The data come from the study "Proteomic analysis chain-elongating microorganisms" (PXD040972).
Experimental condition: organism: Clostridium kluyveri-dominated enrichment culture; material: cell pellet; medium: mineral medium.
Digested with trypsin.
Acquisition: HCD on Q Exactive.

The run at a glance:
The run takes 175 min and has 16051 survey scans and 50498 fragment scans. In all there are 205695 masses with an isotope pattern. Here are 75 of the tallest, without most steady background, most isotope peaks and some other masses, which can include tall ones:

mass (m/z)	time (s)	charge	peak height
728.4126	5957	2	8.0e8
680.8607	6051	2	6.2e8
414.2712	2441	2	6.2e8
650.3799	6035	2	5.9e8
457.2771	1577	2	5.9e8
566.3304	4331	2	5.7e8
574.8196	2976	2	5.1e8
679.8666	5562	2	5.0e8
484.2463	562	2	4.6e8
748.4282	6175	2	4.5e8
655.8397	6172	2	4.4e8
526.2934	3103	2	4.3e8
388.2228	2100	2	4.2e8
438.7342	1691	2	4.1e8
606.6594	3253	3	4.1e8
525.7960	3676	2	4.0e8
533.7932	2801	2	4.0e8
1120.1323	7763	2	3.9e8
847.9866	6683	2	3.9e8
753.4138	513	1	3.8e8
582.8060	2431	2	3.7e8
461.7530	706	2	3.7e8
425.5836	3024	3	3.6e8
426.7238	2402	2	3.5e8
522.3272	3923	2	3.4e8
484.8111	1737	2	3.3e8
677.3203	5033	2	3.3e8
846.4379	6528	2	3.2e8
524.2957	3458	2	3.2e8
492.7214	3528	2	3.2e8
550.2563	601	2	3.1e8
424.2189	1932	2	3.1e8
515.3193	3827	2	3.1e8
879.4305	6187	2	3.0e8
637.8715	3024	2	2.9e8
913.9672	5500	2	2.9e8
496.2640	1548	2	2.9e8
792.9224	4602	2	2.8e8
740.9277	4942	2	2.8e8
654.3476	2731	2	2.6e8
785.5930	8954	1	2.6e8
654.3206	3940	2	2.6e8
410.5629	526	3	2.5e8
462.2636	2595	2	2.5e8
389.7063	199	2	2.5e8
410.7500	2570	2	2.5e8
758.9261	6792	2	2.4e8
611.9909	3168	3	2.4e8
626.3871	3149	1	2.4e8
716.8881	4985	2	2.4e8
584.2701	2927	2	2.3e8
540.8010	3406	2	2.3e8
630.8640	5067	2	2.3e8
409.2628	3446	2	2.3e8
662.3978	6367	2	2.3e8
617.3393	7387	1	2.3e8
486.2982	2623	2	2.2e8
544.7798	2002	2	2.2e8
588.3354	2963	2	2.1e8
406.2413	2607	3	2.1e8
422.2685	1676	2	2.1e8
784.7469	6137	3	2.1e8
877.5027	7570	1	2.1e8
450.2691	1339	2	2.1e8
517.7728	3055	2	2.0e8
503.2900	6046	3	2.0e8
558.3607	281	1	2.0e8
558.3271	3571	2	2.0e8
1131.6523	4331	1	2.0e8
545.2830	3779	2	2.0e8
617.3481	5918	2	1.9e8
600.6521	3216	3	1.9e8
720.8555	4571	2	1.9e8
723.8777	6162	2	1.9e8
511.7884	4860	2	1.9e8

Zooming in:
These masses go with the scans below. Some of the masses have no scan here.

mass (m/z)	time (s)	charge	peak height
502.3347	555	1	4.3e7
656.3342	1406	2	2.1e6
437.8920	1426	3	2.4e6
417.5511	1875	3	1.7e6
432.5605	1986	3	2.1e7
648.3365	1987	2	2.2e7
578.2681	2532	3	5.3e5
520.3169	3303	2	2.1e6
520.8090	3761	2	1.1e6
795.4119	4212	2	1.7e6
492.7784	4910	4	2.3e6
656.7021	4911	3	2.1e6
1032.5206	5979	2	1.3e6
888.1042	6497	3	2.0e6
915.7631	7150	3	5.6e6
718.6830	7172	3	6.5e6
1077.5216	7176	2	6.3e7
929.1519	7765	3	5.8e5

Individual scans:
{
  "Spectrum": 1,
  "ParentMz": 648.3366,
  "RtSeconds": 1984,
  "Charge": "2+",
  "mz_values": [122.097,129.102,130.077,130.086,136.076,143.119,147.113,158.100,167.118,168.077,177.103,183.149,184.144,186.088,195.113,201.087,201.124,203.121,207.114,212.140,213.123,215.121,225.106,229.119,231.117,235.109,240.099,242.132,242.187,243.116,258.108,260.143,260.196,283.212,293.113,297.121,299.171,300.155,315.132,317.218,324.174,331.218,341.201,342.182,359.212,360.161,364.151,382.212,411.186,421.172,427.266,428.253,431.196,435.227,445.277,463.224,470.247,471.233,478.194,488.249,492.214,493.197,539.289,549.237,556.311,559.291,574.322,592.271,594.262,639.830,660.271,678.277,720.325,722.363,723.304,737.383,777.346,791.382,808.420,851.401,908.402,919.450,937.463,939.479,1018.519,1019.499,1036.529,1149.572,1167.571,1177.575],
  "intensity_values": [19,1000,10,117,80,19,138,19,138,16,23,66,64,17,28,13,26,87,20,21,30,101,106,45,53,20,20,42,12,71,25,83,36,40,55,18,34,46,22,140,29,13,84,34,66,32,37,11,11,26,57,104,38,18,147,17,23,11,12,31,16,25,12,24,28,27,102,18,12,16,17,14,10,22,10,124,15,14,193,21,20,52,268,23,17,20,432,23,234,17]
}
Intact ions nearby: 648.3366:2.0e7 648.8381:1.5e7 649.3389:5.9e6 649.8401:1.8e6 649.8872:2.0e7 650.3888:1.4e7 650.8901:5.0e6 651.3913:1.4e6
Possible sequences:
  KMVEAYEQGLK, 99%
Fragment annotation:
129.10  y(1)-H2O
1036.53  y(9)
937.46  y(8)
1167.57  y(10)
808.42  y(7)
445.28  y(4)
317.22  y(3)
147.11  y(1)
737.38  y(6)
130.09  y(1)-NH3
428.25  y(4)-NH3
574.32  y(5)
203.12  int. MV-CO
341.20  b(3)-H2O
260.14  b(2)
136.08  imm(Y)
243.12  b(2)-NH3
359.21  b(3)
427.27  y(4)-H2O
293.11  int. YE
231.12  int. MV
919.45  y(8)-H2O
300.16  int. VEA
229.12  int. VE
242.13  b(2)-H2O
431.20  int. MVEA
364.15  int. EAY
260.20  y(2)
299.17  int. QGL
342.18  b(3)-NH3
360.16  int. MVE
488.25  b(4)
556.31  y(5)-H2O
559.29  b(5)
201.12  int. VE-CO
421.17  int. YEQ
493.20  int. EAYE
258.11  int. EQ
470.25  b(4)-H2O
315.13  int. EQG
851.40  b(7)
240.10  int. EQ-H2O
235.11  int. AY
207.11  int. AY-CO
1019.50  y(9)-NH3
297.12  int. EQG-H2O
186.09  int. QG
1018.52  y(9)-H2O
639.83  p-NH3^2
331.22  a(3)
201.09  int. EA
478.19  int. YEQG
242.19  y(2)-H2O

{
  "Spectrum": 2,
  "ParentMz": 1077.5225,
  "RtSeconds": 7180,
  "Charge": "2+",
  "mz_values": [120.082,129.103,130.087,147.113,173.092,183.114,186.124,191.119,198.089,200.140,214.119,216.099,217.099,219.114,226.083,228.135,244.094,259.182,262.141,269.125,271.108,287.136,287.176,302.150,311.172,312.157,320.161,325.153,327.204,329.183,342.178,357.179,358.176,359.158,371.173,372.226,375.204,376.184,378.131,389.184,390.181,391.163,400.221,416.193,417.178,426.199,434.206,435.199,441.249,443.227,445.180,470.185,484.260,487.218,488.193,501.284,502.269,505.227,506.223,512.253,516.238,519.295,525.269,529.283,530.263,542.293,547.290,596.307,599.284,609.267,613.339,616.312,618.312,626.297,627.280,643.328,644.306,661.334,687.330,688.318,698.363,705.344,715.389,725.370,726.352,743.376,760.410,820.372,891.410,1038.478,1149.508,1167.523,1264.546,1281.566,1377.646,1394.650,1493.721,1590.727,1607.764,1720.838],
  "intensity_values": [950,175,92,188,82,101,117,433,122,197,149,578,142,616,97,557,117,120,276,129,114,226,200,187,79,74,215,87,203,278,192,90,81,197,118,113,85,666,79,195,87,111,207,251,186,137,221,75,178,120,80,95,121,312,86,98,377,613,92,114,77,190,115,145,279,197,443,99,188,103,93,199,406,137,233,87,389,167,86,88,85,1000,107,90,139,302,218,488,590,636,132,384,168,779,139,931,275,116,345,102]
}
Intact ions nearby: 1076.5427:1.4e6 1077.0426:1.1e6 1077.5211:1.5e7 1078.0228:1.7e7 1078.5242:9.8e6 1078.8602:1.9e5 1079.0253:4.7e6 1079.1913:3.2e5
Possible sequences:
  FATNLNVLNEFADSLENDK, 99%
Fragment annotation:
705.34  y(6)
120.08  imm(F)
1394.65  y(12)
1281.57  y(11)
376.18  y(3)
1038.48  y(9)
219.11  b(2)
505.23  y(4)
891.41  y(8)
216.10  int. TN
228.14  int. NL
820.37  y(7)
547.29  b(5)
191.12  a(2)
618.31  y(5)
644.31  b(6)-NH3
1167.52  y(10)
1607.76  y(14)
487.22  y(4)-H2O
743.38  b(7)-NH3
530.26  b(5)-NH3
329.18  int. TNL
262.14  y(2)
1493.72  y(13)
416.19  b(4)-H2O
287.14  int. ATN
434.21  b(4)
320.16  b(3)
400.22  int. ATNL
327.20  int. LNV
200.14  int. NL-CO
359.16  y(3)-NH3
342.18  int. NLN
519.30  a(5)
147.11  y(1)
302.15  b(3)-H2O
417.18  b(4)-NH3
441.25  int. NLNV
129.10  y(1)-H2O
1264.55  y(11)-NH3
661.33  b(6)
214.12  int. NV
529.28  b(5)-H2O
1149.51  y(10)-H2O
269.13  int. ATN-H2O
198.09  int. TN-H2O
443.23  int. TNLN
244.09  int. NE
186.12  int. NV-CO
1590.73  y(14)-NH3
391.16  int. NEF
1720.84  y(15)
226.08  int. NE-H2O
130.09  y(1)-NH3
357.18  int. LNE
688.32  y(6)-NH3
643.33  b(6)-H2O
687.33  y(6)-H2O
173.09  int. AT
358.18  y(3)-H2O
311.17  int. TNL-H2O

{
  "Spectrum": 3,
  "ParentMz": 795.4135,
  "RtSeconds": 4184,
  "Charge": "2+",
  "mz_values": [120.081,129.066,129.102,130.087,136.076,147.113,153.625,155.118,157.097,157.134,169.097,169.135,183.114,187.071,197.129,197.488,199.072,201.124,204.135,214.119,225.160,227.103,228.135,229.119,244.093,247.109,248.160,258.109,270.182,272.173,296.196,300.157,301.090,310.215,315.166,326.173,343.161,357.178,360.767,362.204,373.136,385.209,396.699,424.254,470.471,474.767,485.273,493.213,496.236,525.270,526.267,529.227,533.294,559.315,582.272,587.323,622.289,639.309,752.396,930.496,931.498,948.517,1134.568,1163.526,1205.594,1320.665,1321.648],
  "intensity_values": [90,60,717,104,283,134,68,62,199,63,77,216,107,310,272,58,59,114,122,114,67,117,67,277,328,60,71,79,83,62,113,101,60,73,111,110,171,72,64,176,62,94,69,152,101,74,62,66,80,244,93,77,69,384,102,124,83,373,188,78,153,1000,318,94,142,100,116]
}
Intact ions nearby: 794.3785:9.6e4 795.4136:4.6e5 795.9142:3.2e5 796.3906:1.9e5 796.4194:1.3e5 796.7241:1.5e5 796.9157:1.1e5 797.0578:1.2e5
Possible sequences: no peptide assigned

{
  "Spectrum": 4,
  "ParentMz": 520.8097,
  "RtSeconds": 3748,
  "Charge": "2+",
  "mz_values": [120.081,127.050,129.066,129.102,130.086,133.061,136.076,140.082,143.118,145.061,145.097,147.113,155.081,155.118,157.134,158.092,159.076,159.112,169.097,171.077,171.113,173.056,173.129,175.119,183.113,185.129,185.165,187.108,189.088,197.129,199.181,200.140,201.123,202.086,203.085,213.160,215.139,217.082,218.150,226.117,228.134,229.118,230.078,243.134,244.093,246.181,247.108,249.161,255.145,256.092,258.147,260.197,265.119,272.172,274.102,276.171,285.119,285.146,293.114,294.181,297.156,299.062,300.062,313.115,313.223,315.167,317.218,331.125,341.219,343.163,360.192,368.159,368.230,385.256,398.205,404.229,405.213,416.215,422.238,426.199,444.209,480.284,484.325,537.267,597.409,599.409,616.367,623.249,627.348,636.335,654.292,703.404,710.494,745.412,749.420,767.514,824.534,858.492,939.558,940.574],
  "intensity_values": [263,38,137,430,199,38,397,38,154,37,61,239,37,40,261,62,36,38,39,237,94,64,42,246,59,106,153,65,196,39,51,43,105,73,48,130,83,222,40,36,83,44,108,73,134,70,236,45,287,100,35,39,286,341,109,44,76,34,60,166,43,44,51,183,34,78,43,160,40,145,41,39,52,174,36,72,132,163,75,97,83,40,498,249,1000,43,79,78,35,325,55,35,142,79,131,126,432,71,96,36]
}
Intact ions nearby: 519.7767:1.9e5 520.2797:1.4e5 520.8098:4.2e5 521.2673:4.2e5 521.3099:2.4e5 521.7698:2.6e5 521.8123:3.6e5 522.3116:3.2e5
Possible sequences:
  TN(+0.98)GGIIVIPR, 99%
Fragment annotation:
597.41  y(5)
484.33  y(4)
824.53  y(8)
272.17  y(2)
255.15  y(2)-NH3
175.12  y(1)
217.08  b(2)
189.09  a(2)
313.12  b(4)-H2O
385.26  y(3)
416.22  a(5)
331.13  b(4)
343.16  int. N(+0.98)GGI
710.49  y(6)
767.51  y(7)
274.10  b(3)
230.08  int. N(+0.98)GG
256.09  b(3)-H2O
426.20  b(5)-H2O
939.56  y(9)
228.13  int. GGI
444.21  b(5)
158.09  y(1)-NH3
368.23  y(3)-NH3
341.22  int. GGII

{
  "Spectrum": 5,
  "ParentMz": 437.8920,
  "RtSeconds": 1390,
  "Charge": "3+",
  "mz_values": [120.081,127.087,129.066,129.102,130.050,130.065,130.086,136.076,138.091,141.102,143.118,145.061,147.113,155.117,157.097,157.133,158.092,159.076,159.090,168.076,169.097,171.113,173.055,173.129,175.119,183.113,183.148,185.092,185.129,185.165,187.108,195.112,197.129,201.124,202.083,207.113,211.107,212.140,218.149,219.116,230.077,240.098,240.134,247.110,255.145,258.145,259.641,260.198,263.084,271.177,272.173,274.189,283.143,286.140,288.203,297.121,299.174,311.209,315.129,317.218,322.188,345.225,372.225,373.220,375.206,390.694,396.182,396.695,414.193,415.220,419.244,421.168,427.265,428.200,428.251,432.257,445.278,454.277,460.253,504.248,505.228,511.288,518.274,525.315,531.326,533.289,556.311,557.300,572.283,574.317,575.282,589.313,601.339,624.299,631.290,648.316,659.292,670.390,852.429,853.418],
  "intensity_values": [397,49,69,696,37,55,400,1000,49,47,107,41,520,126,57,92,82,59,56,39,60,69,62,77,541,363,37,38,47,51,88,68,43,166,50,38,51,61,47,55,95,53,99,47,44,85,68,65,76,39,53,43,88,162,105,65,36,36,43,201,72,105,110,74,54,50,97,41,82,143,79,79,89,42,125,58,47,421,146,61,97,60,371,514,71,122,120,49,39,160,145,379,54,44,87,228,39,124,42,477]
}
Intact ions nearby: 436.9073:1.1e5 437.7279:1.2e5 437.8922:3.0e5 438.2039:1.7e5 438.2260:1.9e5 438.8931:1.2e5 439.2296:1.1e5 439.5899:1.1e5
Relative to scan 1, this peptide measures about 16.00 Da heavier. The peaks in common include scan 1's y(1), y(2), y(3), y(4) and y(5). Moved by the same mass: scan 1's b(3) to 375.21, b(4) to 504.25, b(5) to 575.28.
Possible sequences:
  KM(+15.99)VEAYEQGLK, 99%
Fragment annotation:
136.08  imm(Y)
129.10  y(1)-H2O
147.11  y(1)
130.09  y(1)-NH3
317.22  y(3)
574.32  y(5)
575.28  b(5)
428.25  y(4)-NH3
556.31  y(5)-H2O
427.27  y(4)-H2O
260.20  y(2)
297.12  int. EQG-H2O
212.14  b(2)-CH4SO
504.25  b(4)
511.29  b(5)-CH4SO
375.21  b(3)
557.30  y(5)-NH3
445.28  y(4)
315.13  int. EQG
299.17  int. QGL
311.21  b(3)-CH4SO

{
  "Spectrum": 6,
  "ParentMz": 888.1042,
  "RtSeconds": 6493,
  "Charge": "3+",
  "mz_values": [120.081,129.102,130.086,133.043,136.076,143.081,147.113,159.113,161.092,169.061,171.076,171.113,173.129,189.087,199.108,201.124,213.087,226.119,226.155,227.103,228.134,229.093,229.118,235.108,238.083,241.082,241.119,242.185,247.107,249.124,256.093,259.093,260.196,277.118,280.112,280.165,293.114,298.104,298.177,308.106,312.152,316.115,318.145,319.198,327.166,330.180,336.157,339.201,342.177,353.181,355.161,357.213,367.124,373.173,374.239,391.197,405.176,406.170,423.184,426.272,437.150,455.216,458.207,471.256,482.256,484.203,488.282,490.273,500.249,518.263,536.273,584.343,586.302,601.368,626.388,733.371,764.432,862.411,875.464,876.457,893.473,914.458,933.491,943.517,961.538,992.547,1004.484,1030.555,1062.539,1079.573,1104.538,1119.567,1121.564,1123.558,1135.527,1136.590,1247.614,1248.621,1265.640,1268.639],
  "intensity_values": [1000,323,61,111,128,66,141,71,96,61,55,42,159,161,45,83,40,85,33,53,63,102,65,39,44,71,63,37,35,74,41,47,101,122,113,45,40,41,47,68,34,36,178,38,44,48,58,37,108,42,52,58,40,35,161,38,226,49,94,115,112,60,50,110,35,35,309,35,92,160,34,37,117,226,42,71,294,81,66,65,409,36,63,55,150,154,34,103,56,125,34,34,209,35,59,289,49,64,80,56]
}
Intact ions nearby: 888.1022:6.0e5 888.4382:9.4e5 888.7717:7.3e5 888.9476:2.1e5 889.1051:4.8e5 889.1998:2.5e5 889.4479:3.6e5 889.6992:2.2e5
Possible sequences:
  STFSIKPTVC(+57.02)FEEGSVEYLNNLK, 99%
Fragment annotation:
120.08  imm(F)
893.47  y(7)
129.10  y(1)-H2O
488.28  y(4)
764.43  y(6)
1136.59  y(10)
601.37  y(5)
405.18  b(4)-H2O
1121.56  b(10)
318.15  b(3)-H2O
189.09  b(2)
374.24  y(3)
518.26  b(5)-H2O
173.13  int. SI-CO
992.55  y(8)
961.54  b(9)
147.11  y(1)
136.08  imm(Y)
1079.57  y(9)
277.12  int. FE
426.27  int. SIKP
280.11  int. C(+57.02)F-CO
437.15  int. C(+57.02)FE
133.04  imm(C(cam))
471.26  y(4)-NH3
342.18  int. LNN
229.09  int. NN
260.20  y(2)
161.09  a(2)
423.18  b(4)
201.12  int. SI
1265.64  y(11)
249.12  int. TF
241.08  int. EE-H2O
308.11  int. C(+57.02)F
875.46  y(7)-H2O
229.12  int. VE
876.46  y(7)-NH3
1248.62  y(11)-NH3
228.13  int. LN
130.09  y(1)-NH3
357.21  y(3)-NH3
336.16  b(3)
1062.54  y(9)-NH3
1268.64  b(11)
171.08  b(2)-H2O
943.52  b(9)-H2O
458.21  int. PTVC(+57.02)
1247.61  y(11)-H2O
259.09  int. EE
298.18  int. PTV
199.11  int. PT
280.17  int. PTV-H2O
171.11  int. PT-CO
298.10  int. EEG-H2O
293.11  int. EY
235.11  int. FS
391.20  int. YLN
242.19  y(2)-H2O
584.34  y(5)-NH3
316.12  int. EEG
373.17  int. EGSV
536.27  b(5)
1104.54  b(10)-NH3
1119.57  y(10)-NH3
226.16  int. KP

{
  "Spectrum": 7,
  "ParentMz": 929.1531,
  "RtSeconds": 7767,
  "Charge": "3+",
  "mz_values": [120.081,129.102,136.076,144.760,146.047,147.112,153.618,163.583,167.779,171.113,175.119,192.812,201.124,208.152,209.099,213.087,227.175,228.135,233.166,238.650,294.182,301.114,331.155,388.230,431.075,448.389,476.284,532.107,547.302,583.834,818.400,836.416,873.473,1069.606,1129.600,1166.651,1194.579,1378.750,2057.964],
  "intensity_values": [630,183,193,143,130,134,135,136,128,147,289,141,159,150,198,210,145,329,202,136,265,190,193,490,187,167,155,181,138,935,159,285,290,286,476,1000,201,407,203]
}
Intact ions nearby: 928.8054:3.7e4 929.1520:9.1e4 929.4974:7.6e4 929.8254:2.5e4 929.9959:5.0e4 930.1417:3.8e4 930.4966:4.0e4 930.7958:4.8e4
Possible sequences:
  INVDYEIFAEIVPDPPVSIVADGVGR picked at isotope +1, 90%
Fragment annotation:
1166.65  y(12)
583.83  y(12)^2
120.08  imm(F)
388.23  y(4)
1378.75  y(14)
228.14  b(2)
873.47  y(9)
175.12  y(1)
1069.61  y(11)
294.18  int. PPV
213.09  int. PD
1194.58  b(10)
136.08  imm(Y)
201.12  int. SI
171.11  int. VA

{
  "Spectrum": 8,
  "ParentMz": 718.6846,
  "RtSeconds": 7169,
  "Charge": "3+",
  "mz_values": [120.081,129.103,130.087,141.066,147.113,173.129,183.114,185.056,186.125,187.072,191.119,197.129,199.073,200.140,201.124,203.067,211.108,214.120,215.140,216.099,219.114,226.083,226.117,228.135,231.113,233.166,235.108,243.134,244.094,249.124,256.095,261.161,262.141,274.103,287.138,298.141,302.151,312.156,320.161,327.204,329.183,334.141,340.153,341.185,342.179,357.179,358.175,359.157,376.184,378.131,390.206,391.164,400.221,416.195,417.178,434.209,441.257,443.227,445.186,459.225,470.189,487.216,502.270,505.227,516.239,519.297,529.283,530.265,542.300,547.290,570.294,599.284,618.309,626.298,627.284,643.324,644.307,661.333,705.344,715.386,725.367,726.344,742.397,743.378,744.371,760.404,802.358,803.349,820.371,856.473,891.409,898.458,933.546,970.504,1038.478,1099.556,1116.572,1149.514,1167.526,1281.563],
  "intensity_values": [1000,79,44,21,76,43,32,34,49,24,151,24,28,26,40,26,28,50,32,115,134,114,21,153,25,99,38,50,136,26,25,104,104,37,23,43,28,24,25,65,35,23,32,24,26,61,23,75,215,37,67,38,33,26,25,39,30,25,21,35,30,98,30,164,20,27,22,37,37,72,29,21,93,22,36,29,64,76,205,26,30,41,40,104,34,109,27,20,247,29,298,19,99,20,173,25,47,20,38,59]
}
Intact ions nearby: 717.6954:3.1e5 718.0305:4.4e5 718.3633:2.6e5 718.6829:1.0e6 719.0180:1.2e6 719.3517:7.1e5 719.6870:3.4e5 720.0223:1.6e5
Same neutral mass as scan 2, at another charge and at about the same time. Shared peaks include scan 2's y(4), y(5), y(6), y(7), y(8), y(9), y(10) and y(11).
Possible sequences:
  FATNLNVLNEFADSLENDK, 99%
Fragment annotation:
120.08  imm(F)
891.41  y(8)
820.37  y(7)
376.18  y(3)
705.34  y(6)
1038.48  y(9)
505.23  y(4)
228.14  int. NL
191.12  a(2)
244.09  int. NE
219.11  b(2)
216.10  int. TN
226.08  int. NE-H2O
760.40  b(7)
262.14  y(2)
743.38  b(7)-NH3
487.22  y(4)-H2O
618.31  y(5)
129.10  y(1)-H2O
661.33  b(6)
147.11  y(1)
359.16  y(3)-NH3
547.29  b(5)
327.20  int. LNV
644.31  b(6)-NH3
357.18  int. LNE
1281.56  y(11)
214.12  int. NV
243.13  int. LE
186.13  int. NV-CO
1116.57  b(10)
130.09  y(1)-NH3
173.13  int. SL-CO
742.40  b(7)-H2O
201.12  int. SL
434.21  b(4)
391.16  int. NEF
1167.53  y(10)
274.10  int. ADS
530.27  b(5)-NH3
329.18  int. TNL
185.06  int. DS-H2O
400.22  int. ATNL
183.11  int. SL-H2O
215.14  int. LE-CO
643.32  b(6)-H2O
302.15  b(3)-H2O
519.30  a(5)
802.36  y(7)-H2O
342.18  int. NLN
200.14  int. NL-CO
416.20  b(4)-H2O
203.07  int. DS
320.16  b(3)
256.10  int. ADS-H2O
417.18  b(4)-NH3
1099.56  b(10)-NH3
443.23  int. TNLN
187.07  int. AD
334.14  int. FAD
358.18  y(3)-H2O
287.14  int. ATN
529.28  b(5)-H2O
803.35  y(7)-NH3
970.50  b(9)-NH3
1149.51  y(10)-H2O

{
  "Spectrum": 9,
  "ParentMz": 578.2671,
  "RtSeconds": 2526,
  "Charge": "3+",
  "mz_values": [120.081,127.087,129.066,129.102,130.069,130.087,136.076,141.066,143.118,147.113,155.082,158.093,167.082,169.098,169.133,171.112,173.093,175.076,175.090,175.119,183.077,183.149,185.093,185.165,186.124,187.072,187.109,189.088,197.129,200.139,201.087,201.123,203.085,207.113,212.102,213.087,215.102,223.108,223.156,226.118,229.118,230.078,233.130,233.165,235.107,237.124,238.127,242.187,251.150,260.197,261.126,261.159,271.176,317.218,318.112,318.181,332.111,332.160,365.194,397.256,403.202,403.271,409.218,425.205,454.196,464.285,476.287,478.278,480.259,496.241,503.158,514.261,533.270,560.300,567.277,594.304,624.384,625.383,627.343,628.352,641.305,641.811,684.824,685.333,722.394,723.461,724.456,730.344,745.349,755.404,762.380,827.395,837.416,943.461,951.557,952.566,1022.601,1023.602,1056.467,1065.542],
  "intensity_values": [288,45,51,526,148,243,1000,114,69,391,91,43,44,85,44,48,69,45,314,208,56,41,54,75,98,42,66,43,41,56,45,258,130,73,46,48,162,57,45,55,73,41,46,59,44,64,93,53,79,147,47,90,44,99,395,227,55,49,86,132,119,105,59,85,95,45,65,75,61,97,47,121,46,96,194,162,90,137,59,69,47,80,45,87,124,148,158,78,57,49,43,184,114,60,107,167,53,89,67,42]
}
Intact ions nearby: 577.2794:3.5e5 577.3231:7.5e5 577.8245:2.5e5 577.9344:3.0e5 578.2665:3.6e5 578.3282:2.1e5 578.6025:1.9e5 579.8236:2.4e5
Possible sequences:
  EAYSSEDLDKNAAYR picked at isotope +1, 99%
Fragment annotation:
136.08  imm(Y)
175.12  y(1)
594.30  y(5)
722.39  y(6)
837.42  y(7)
641.81  y(11)^2 M+1
173.09  a(2)
480.26  y(4)
409.22  y(3)
183.08  b(2)-H2O
641.31  y(11)^2
533.27  y(9)^2
684.82  y(12)^2
201.09  b(2)
158.09  y(1)-NH3
1065.54  y(9)

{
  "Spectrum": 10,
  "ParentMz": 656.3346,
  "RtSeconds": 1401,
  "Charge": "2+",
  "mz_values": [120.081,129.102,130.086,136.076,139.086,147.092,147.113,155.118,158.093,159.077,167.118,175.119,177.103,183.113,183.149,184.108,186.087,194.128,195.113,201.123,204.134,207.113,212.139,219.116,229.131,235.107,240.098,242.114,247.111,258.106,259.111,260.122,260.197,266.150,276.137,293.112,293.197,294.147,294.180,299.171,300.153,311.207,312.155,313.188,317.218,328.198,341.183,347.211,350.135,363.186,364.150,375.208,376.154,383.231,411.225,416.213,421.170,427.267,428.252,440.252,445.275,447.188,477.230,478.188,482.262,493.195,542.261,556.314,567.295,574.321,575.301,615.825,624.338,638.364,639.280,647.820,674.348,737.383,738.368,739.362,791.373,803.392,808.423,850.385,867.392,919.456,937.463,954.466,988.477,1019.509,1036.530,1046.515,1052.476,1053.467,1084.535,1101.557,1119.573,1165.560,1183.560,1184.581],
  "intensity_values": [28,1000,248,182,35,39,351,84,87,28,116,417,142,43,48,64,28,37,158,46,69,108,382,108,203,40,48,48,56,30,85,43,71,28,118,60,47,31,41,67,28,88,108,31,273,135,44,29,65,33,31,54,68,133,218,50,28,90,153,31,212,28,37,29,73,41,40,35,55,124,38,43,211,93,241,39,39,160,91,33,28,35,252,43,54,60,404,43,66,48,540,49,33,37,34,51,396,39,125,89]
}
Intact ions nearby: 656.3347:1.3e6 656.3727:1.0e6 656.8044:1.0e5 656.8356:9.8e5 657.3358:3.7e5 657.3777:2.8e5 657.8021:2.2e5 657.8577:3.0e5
Same neutral mass as scan 5, in a different charge state and at about the same time. The peaks in common include scan 5's b(3), y(1), y(2), y(3), y(4) and y(5).
Possible sequences:
  KM(+15.99)VEAYEQGLK, 99%
Fragment annotation:
129.10  y(1)-H2O
1036.53  y(9)
937.46  y(8)
1119.57  y(10)-CH4SO
212.14  b(2)-CH4SO
147.11  y(1)
317.22  y(3)
808.42  y(7)
130.09  y(1)-NH3
445.28  y(4)
624.34  p-CH4SO^2
136.08  imm(Y)
737.38  y(6)
428.25  y(4)-NH3
1183.56  y(10)
574.32  y(5)
276.14  b(2)
427.27  y(4)-H2O
311.21  b(3)-CH4SO
259.11  b(2)-NH3
260.20  y(2)
376.15  int. M(+15.99)VE
299.17  int. QGL
988.48  b(9)-CH4SO
919.46  y(8)-H2O
375.21  b(3)
867.39  b(7)
1101.56  b(10)-CH4SO
1019.51  y(9)-NH3
493.20  int. EAYE
1165.56  b(10)
647.82  p-NH3^2
674.35  b(6)-CH4SO
803.39  b(7)-CH4SO
556.31  y(5)-H2O
1052.48  b(9)
364.15  int. EAY
440.25  b(4)-CH4SO
347.21  a(3)
447.19  int. M(+15.99)VEA
300.15  int. VEA
421.17  int. YEQ

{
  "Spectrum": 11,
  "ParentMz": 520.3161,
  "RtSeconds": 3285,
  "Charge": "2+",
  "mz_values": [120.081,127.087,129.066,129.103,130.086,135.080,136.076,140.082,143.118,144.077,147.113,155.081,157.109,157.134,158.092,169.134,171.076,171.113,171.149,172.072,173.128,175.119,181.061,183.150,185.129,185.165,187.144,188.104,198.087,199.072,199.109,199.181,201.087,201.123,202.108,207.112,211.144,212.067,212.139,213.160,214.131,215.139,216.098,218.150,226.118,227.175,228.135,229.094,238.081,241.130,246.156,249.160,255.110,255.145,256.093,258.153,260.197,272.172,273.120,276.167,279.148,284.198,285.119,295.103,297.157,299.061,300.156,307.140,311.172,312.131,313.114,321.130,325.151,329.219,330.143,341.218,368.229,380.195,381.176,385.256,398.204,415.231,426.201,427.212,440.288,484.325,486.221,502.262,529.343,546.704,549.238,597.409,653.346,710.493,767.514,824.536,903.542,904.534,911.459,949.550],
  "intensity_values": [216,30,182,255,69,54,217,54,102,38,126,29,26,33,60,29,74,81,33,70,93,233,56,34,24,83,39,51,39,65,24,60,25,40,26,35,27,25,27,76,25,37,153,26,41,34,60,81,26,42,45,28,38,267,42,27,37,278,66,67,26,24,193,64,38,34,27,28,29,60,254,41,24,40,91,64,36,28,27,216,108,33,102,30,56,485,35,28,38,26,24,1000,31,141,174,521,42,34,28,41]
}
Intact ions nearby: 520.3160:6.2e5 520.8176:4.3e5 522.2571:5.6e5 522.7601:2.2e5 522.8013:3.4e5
Against scan 4, the neutral mass is about 0.99 Da lighter. The peaks in common include that scan's y(1), y(2), y(3), y(4), y(5), y(6), y(7) and y(8). Shifted by that mass: scan 4's b(2) to 216.10, b(3) to 273.12, b(4) to 330.14.
Possible sequences:
  TNGGIIVIPR, 99%
Fragment annotation:
597.41  y(5)
824.54  y(8)
484.33  y(4)
272.17  y(2)
255.15  y(2)-NH3
313.11  b(4)-NH3
175.12  y(1)
385.26  y(3)
767.51  y(7)
216.10  b(2)
710.49  y(6)
143.12  int. GI-CO
426.20  b(5)-NH3
330.14  b(4)
185.17  int. IV-CO
171.11  int. GI
229.09  int. NGG
213.16  int. IV
172.07  int. NG
273.12  b(3)
199.07  b(2)-NH3
341.22  int. GGII
158.09  y(1)-NH3
228.14  int. GGI
312.13  b(4)-H2O
199.18  int. II-CO
188.10  a(2)
256.09  b(3)-NH3
198.09  b(2)-H2O
144.08  int. NG-CO
255.11  b(3)-H2O
368.23  y(3)-NH3
183.15  int. IP-CO
227.18  int. II
211.14  int. IP
157.11  y(1)-H2O
284.20  int. GII

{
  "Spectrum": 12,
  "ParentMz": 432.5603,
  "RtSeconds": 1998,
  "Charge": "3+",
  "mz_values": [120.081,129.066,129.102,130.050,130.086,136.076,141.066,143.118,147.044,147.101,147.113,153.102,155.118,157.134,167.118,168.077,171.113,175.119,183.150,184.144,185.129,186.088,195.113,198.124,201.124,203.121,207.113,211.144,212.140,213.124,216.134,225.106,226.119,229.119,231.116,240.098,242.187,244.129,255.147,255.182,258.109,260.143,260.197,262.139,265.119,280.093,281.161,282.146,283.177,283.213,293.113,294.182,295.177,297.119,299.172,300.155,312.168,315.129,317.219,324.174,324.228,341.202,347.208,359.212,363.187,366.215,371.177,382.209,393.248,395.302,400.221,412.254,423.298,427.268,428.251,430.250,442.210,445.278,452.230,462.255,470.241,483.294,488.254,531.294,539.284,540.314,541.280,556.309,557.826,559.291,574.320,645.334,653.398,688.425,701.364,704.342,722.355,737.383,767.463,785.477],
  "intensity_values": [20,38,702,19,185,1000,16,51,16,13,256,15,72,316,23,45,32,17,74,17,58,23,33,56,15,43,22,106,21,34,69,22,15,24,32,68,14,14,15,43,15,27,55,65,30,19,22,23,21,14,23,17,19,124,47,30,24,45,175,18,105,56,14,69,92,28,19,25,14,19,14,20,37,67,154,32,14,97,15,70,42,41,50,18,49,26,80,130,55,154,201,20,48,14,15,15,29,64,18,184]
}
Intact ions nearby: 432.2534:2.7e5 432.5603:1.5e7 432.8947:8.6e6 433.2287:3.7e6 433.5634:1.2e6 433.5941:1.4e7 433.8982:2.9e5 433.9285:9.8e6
The same neutral mass as scan 1, at another charge and at about the same time. Recurring here: that scan's b(4), b(5), y(1), y(2), y(3), y(4), y(5) and y(6).
Possible sequences:
  KMVEAYEQGLK, 99%
Fragment annotation:
136.08  imm(Y)
129.10  y(1)-H2O
147.11  y(1)
574.32  y(5)
130.09  y(1)-NH3
317.22  y(3)
559.29  b(5)
428.25  y(4)-NH3
556.31  y(5)-H2O
297.12  int. EQG-H2O
445.28  y(4)
541.28  b(5)-H2O
359.21  b(3)
240.10  int. EQ-H2O
427.27  y(4)-H2O
737.38  y(6)
341.20  b(3)-H2O
260.20  y(2)
143.12  int. GL-CO
488.25  b(4)
299.17  int. QGL
315.13  int. EQG
203.12  int. MV-CO
470.24  b(4)-H2O
231.12  int. MV
171.11  int. GL
300.16  int. VEA
265.12  int. YE-CO
722.36  b(6)
260.14  b(2)
229.12  int. VE
186.09  int. QG
293.11  int. YE
282.15  int. VEA-H2O
531.29  a(5)
258.11  int. EQ
201.12  int. VE-CO
704.34  b(6)-H2O
242.19  y(2)-H2O

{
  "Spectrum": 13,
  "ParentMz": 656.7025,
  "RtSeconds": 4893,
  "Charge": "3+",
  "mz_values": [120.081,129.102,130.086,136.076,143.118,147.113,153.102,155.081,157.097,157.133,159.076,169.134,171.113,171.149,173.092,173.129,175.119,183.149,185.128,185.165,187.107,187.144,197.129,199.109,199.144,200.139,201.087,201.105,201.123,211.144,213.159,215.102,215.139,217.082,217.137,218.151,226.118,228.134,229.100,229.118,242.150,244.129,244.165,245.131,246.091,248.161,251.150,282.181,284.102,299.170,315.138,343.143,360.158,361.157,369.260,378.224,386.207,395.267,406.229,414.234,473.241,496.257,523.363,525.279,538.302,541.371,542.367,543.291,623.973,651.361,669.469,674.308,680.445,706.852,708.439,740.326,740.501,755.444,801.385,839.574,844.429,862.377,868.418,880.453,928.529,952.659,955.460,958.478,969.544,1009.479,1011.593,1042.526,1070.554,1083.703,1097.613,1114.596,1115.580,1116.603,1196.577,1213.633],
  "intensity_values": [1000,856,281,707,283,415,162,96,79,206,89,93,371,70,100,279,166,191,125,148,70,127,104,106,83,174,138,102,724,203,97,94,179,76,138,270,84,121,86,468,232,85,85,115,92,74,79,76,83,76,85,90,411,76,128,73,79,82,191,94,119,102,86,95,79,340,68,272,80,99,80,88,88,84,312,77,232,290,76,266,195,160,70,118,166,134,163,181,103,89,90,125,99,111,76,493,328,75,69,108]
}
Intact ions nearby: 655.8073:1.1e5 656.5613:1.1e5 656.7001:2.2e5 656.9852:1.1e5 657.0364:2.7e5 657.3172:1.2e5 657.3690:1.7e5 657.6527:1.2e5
Possible sequences:
  LVRPIEYGADVVIHSATK, 99%
Fragment annotation:
129.10  y(1)-H2O
136.08  imm(Y)
1114.60  b(10)
147.11  y(1)
708.44  b(6)
755.44  y(7)
130.09  y(1)-NH3
543.29  y(5)
406.23  y(4)
928.53  b(8)
185.17  a(2)
369.26  b(3)
969.54  y(9)
213.16  b(2)
525.28  y(5)-H2O
680.45  a(6)
1097.61  y(11)
248.16  y(2)
378.22  y(7)^2

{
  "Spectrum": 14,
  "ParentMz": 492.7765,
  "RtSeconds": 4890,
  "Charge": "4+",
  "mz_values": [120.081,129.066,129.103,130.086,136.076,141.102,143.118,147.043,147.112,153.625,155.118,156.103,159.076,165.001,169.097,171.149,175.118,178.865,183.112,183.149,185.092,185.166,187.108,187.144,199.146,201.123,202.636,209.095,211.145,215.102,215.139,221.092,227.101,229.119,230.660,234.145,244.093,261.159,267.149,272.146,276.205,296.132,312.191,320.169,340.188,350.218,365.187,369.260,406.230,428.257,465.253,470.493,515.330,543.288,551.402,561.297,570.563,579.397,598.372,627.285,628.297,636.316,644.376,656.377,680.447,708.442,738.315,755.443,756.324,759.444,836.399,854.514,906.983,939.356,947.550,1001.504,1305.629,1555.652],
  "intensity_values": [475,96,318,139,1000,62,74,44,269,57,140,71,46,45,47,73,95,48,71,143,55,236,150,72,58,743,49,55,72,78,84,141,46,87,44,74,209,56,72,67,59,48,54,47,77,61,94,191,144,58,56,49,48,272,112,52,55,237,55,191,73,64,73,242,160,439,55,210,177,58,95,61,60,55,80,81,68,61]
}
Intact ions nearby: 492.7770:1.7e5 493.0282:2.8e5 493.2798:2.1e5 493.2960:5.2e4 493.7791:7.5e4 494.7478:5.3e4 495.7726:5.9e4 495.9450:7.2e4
The same neutral mass as scan 13, at another charge and at about the same time. Recurring here: scan 13's b(3), b(6), y(1), y(4), y(5) and y(7).
Possible sequences:
  LVRPIEYGADVVIHSATK, 99%
Fragment annotation:
136.08  imm(Y)
708.44  b(6)
129.10  y(1)-H2O
543.29  y(5)
147.11  y(1)
656.38  y(6)
579.40  b(5)
185.17  a(2)
755.44  y(7)
244.09  int. GAD
369.26  b(3)
680.45  a(6)
406.23  y(4)
130.09  y(1)-NH3
551.40  a(5)
340.19  int. PIE
272.15  y(5)^2
854.51  y(8)
350.22  int. VIH

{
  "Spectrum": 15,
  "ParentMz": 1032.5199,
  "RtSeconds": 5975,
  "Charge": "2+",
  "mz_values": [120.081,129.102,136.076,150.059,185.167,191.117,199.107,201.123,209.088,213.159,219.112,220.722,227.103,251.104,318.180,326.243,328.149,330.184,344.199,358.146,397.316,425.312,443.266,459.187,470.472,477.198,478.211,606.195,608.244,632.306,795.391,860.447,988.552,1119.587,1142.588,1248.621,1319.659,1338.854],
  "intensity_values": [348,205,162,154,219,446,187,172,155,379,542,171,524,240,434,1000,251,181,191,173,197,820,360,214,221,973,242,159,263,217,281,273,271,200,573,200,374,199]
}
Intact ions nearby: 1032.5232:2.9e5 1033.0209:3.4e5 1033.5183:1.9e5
Possible sequences:
  AFVAGADIAEMKDLTAVEGR, 90%
Fragment annotation:
219.11  b(2)
191.12  a(2)
318.18  b(3)
1319.66  y(12)
120.08  imm(F)
860.45  y(8)
632.31  b(7)
1119.59  y(10)
1248.62  y(11)

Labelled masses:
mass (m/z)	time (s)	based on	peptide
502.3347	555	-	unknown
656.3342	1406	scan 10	KM(+15.99)VEAYEQGLK
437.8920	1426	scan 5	KM(+15.99)VEAYEQGLK
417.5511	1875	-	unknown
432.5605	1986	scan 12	KMVEAYEQGLK
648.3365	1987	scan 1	KMVEAYEQGLK
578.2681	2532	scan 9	EAYSSEDLDKNAAYR picked at isotope +1
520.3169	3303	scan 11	TNGGIIVIPR
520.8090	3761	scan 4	TN(+0.98)GGIIVIPR
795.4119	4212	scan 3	unknown
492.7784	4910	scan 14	LVRPIEYGADVVIHSATK
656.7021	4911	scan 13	LVRPIEYGADVVIHSATK
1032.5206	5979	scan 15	AFVAGADIAEMKDLTAVEGR
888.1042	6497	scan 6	STFSIKPTVC(+57.02)FEEGSVEYLNNLK
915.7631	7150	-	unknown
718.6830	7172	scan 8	FATNLNVLNEFADSLENDK
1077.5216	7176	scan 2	FATNLNVLNEFADSLENDK
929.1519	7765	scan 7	INVDYEIFAEIVPDPPVSIVADGVGR picked at isotope +1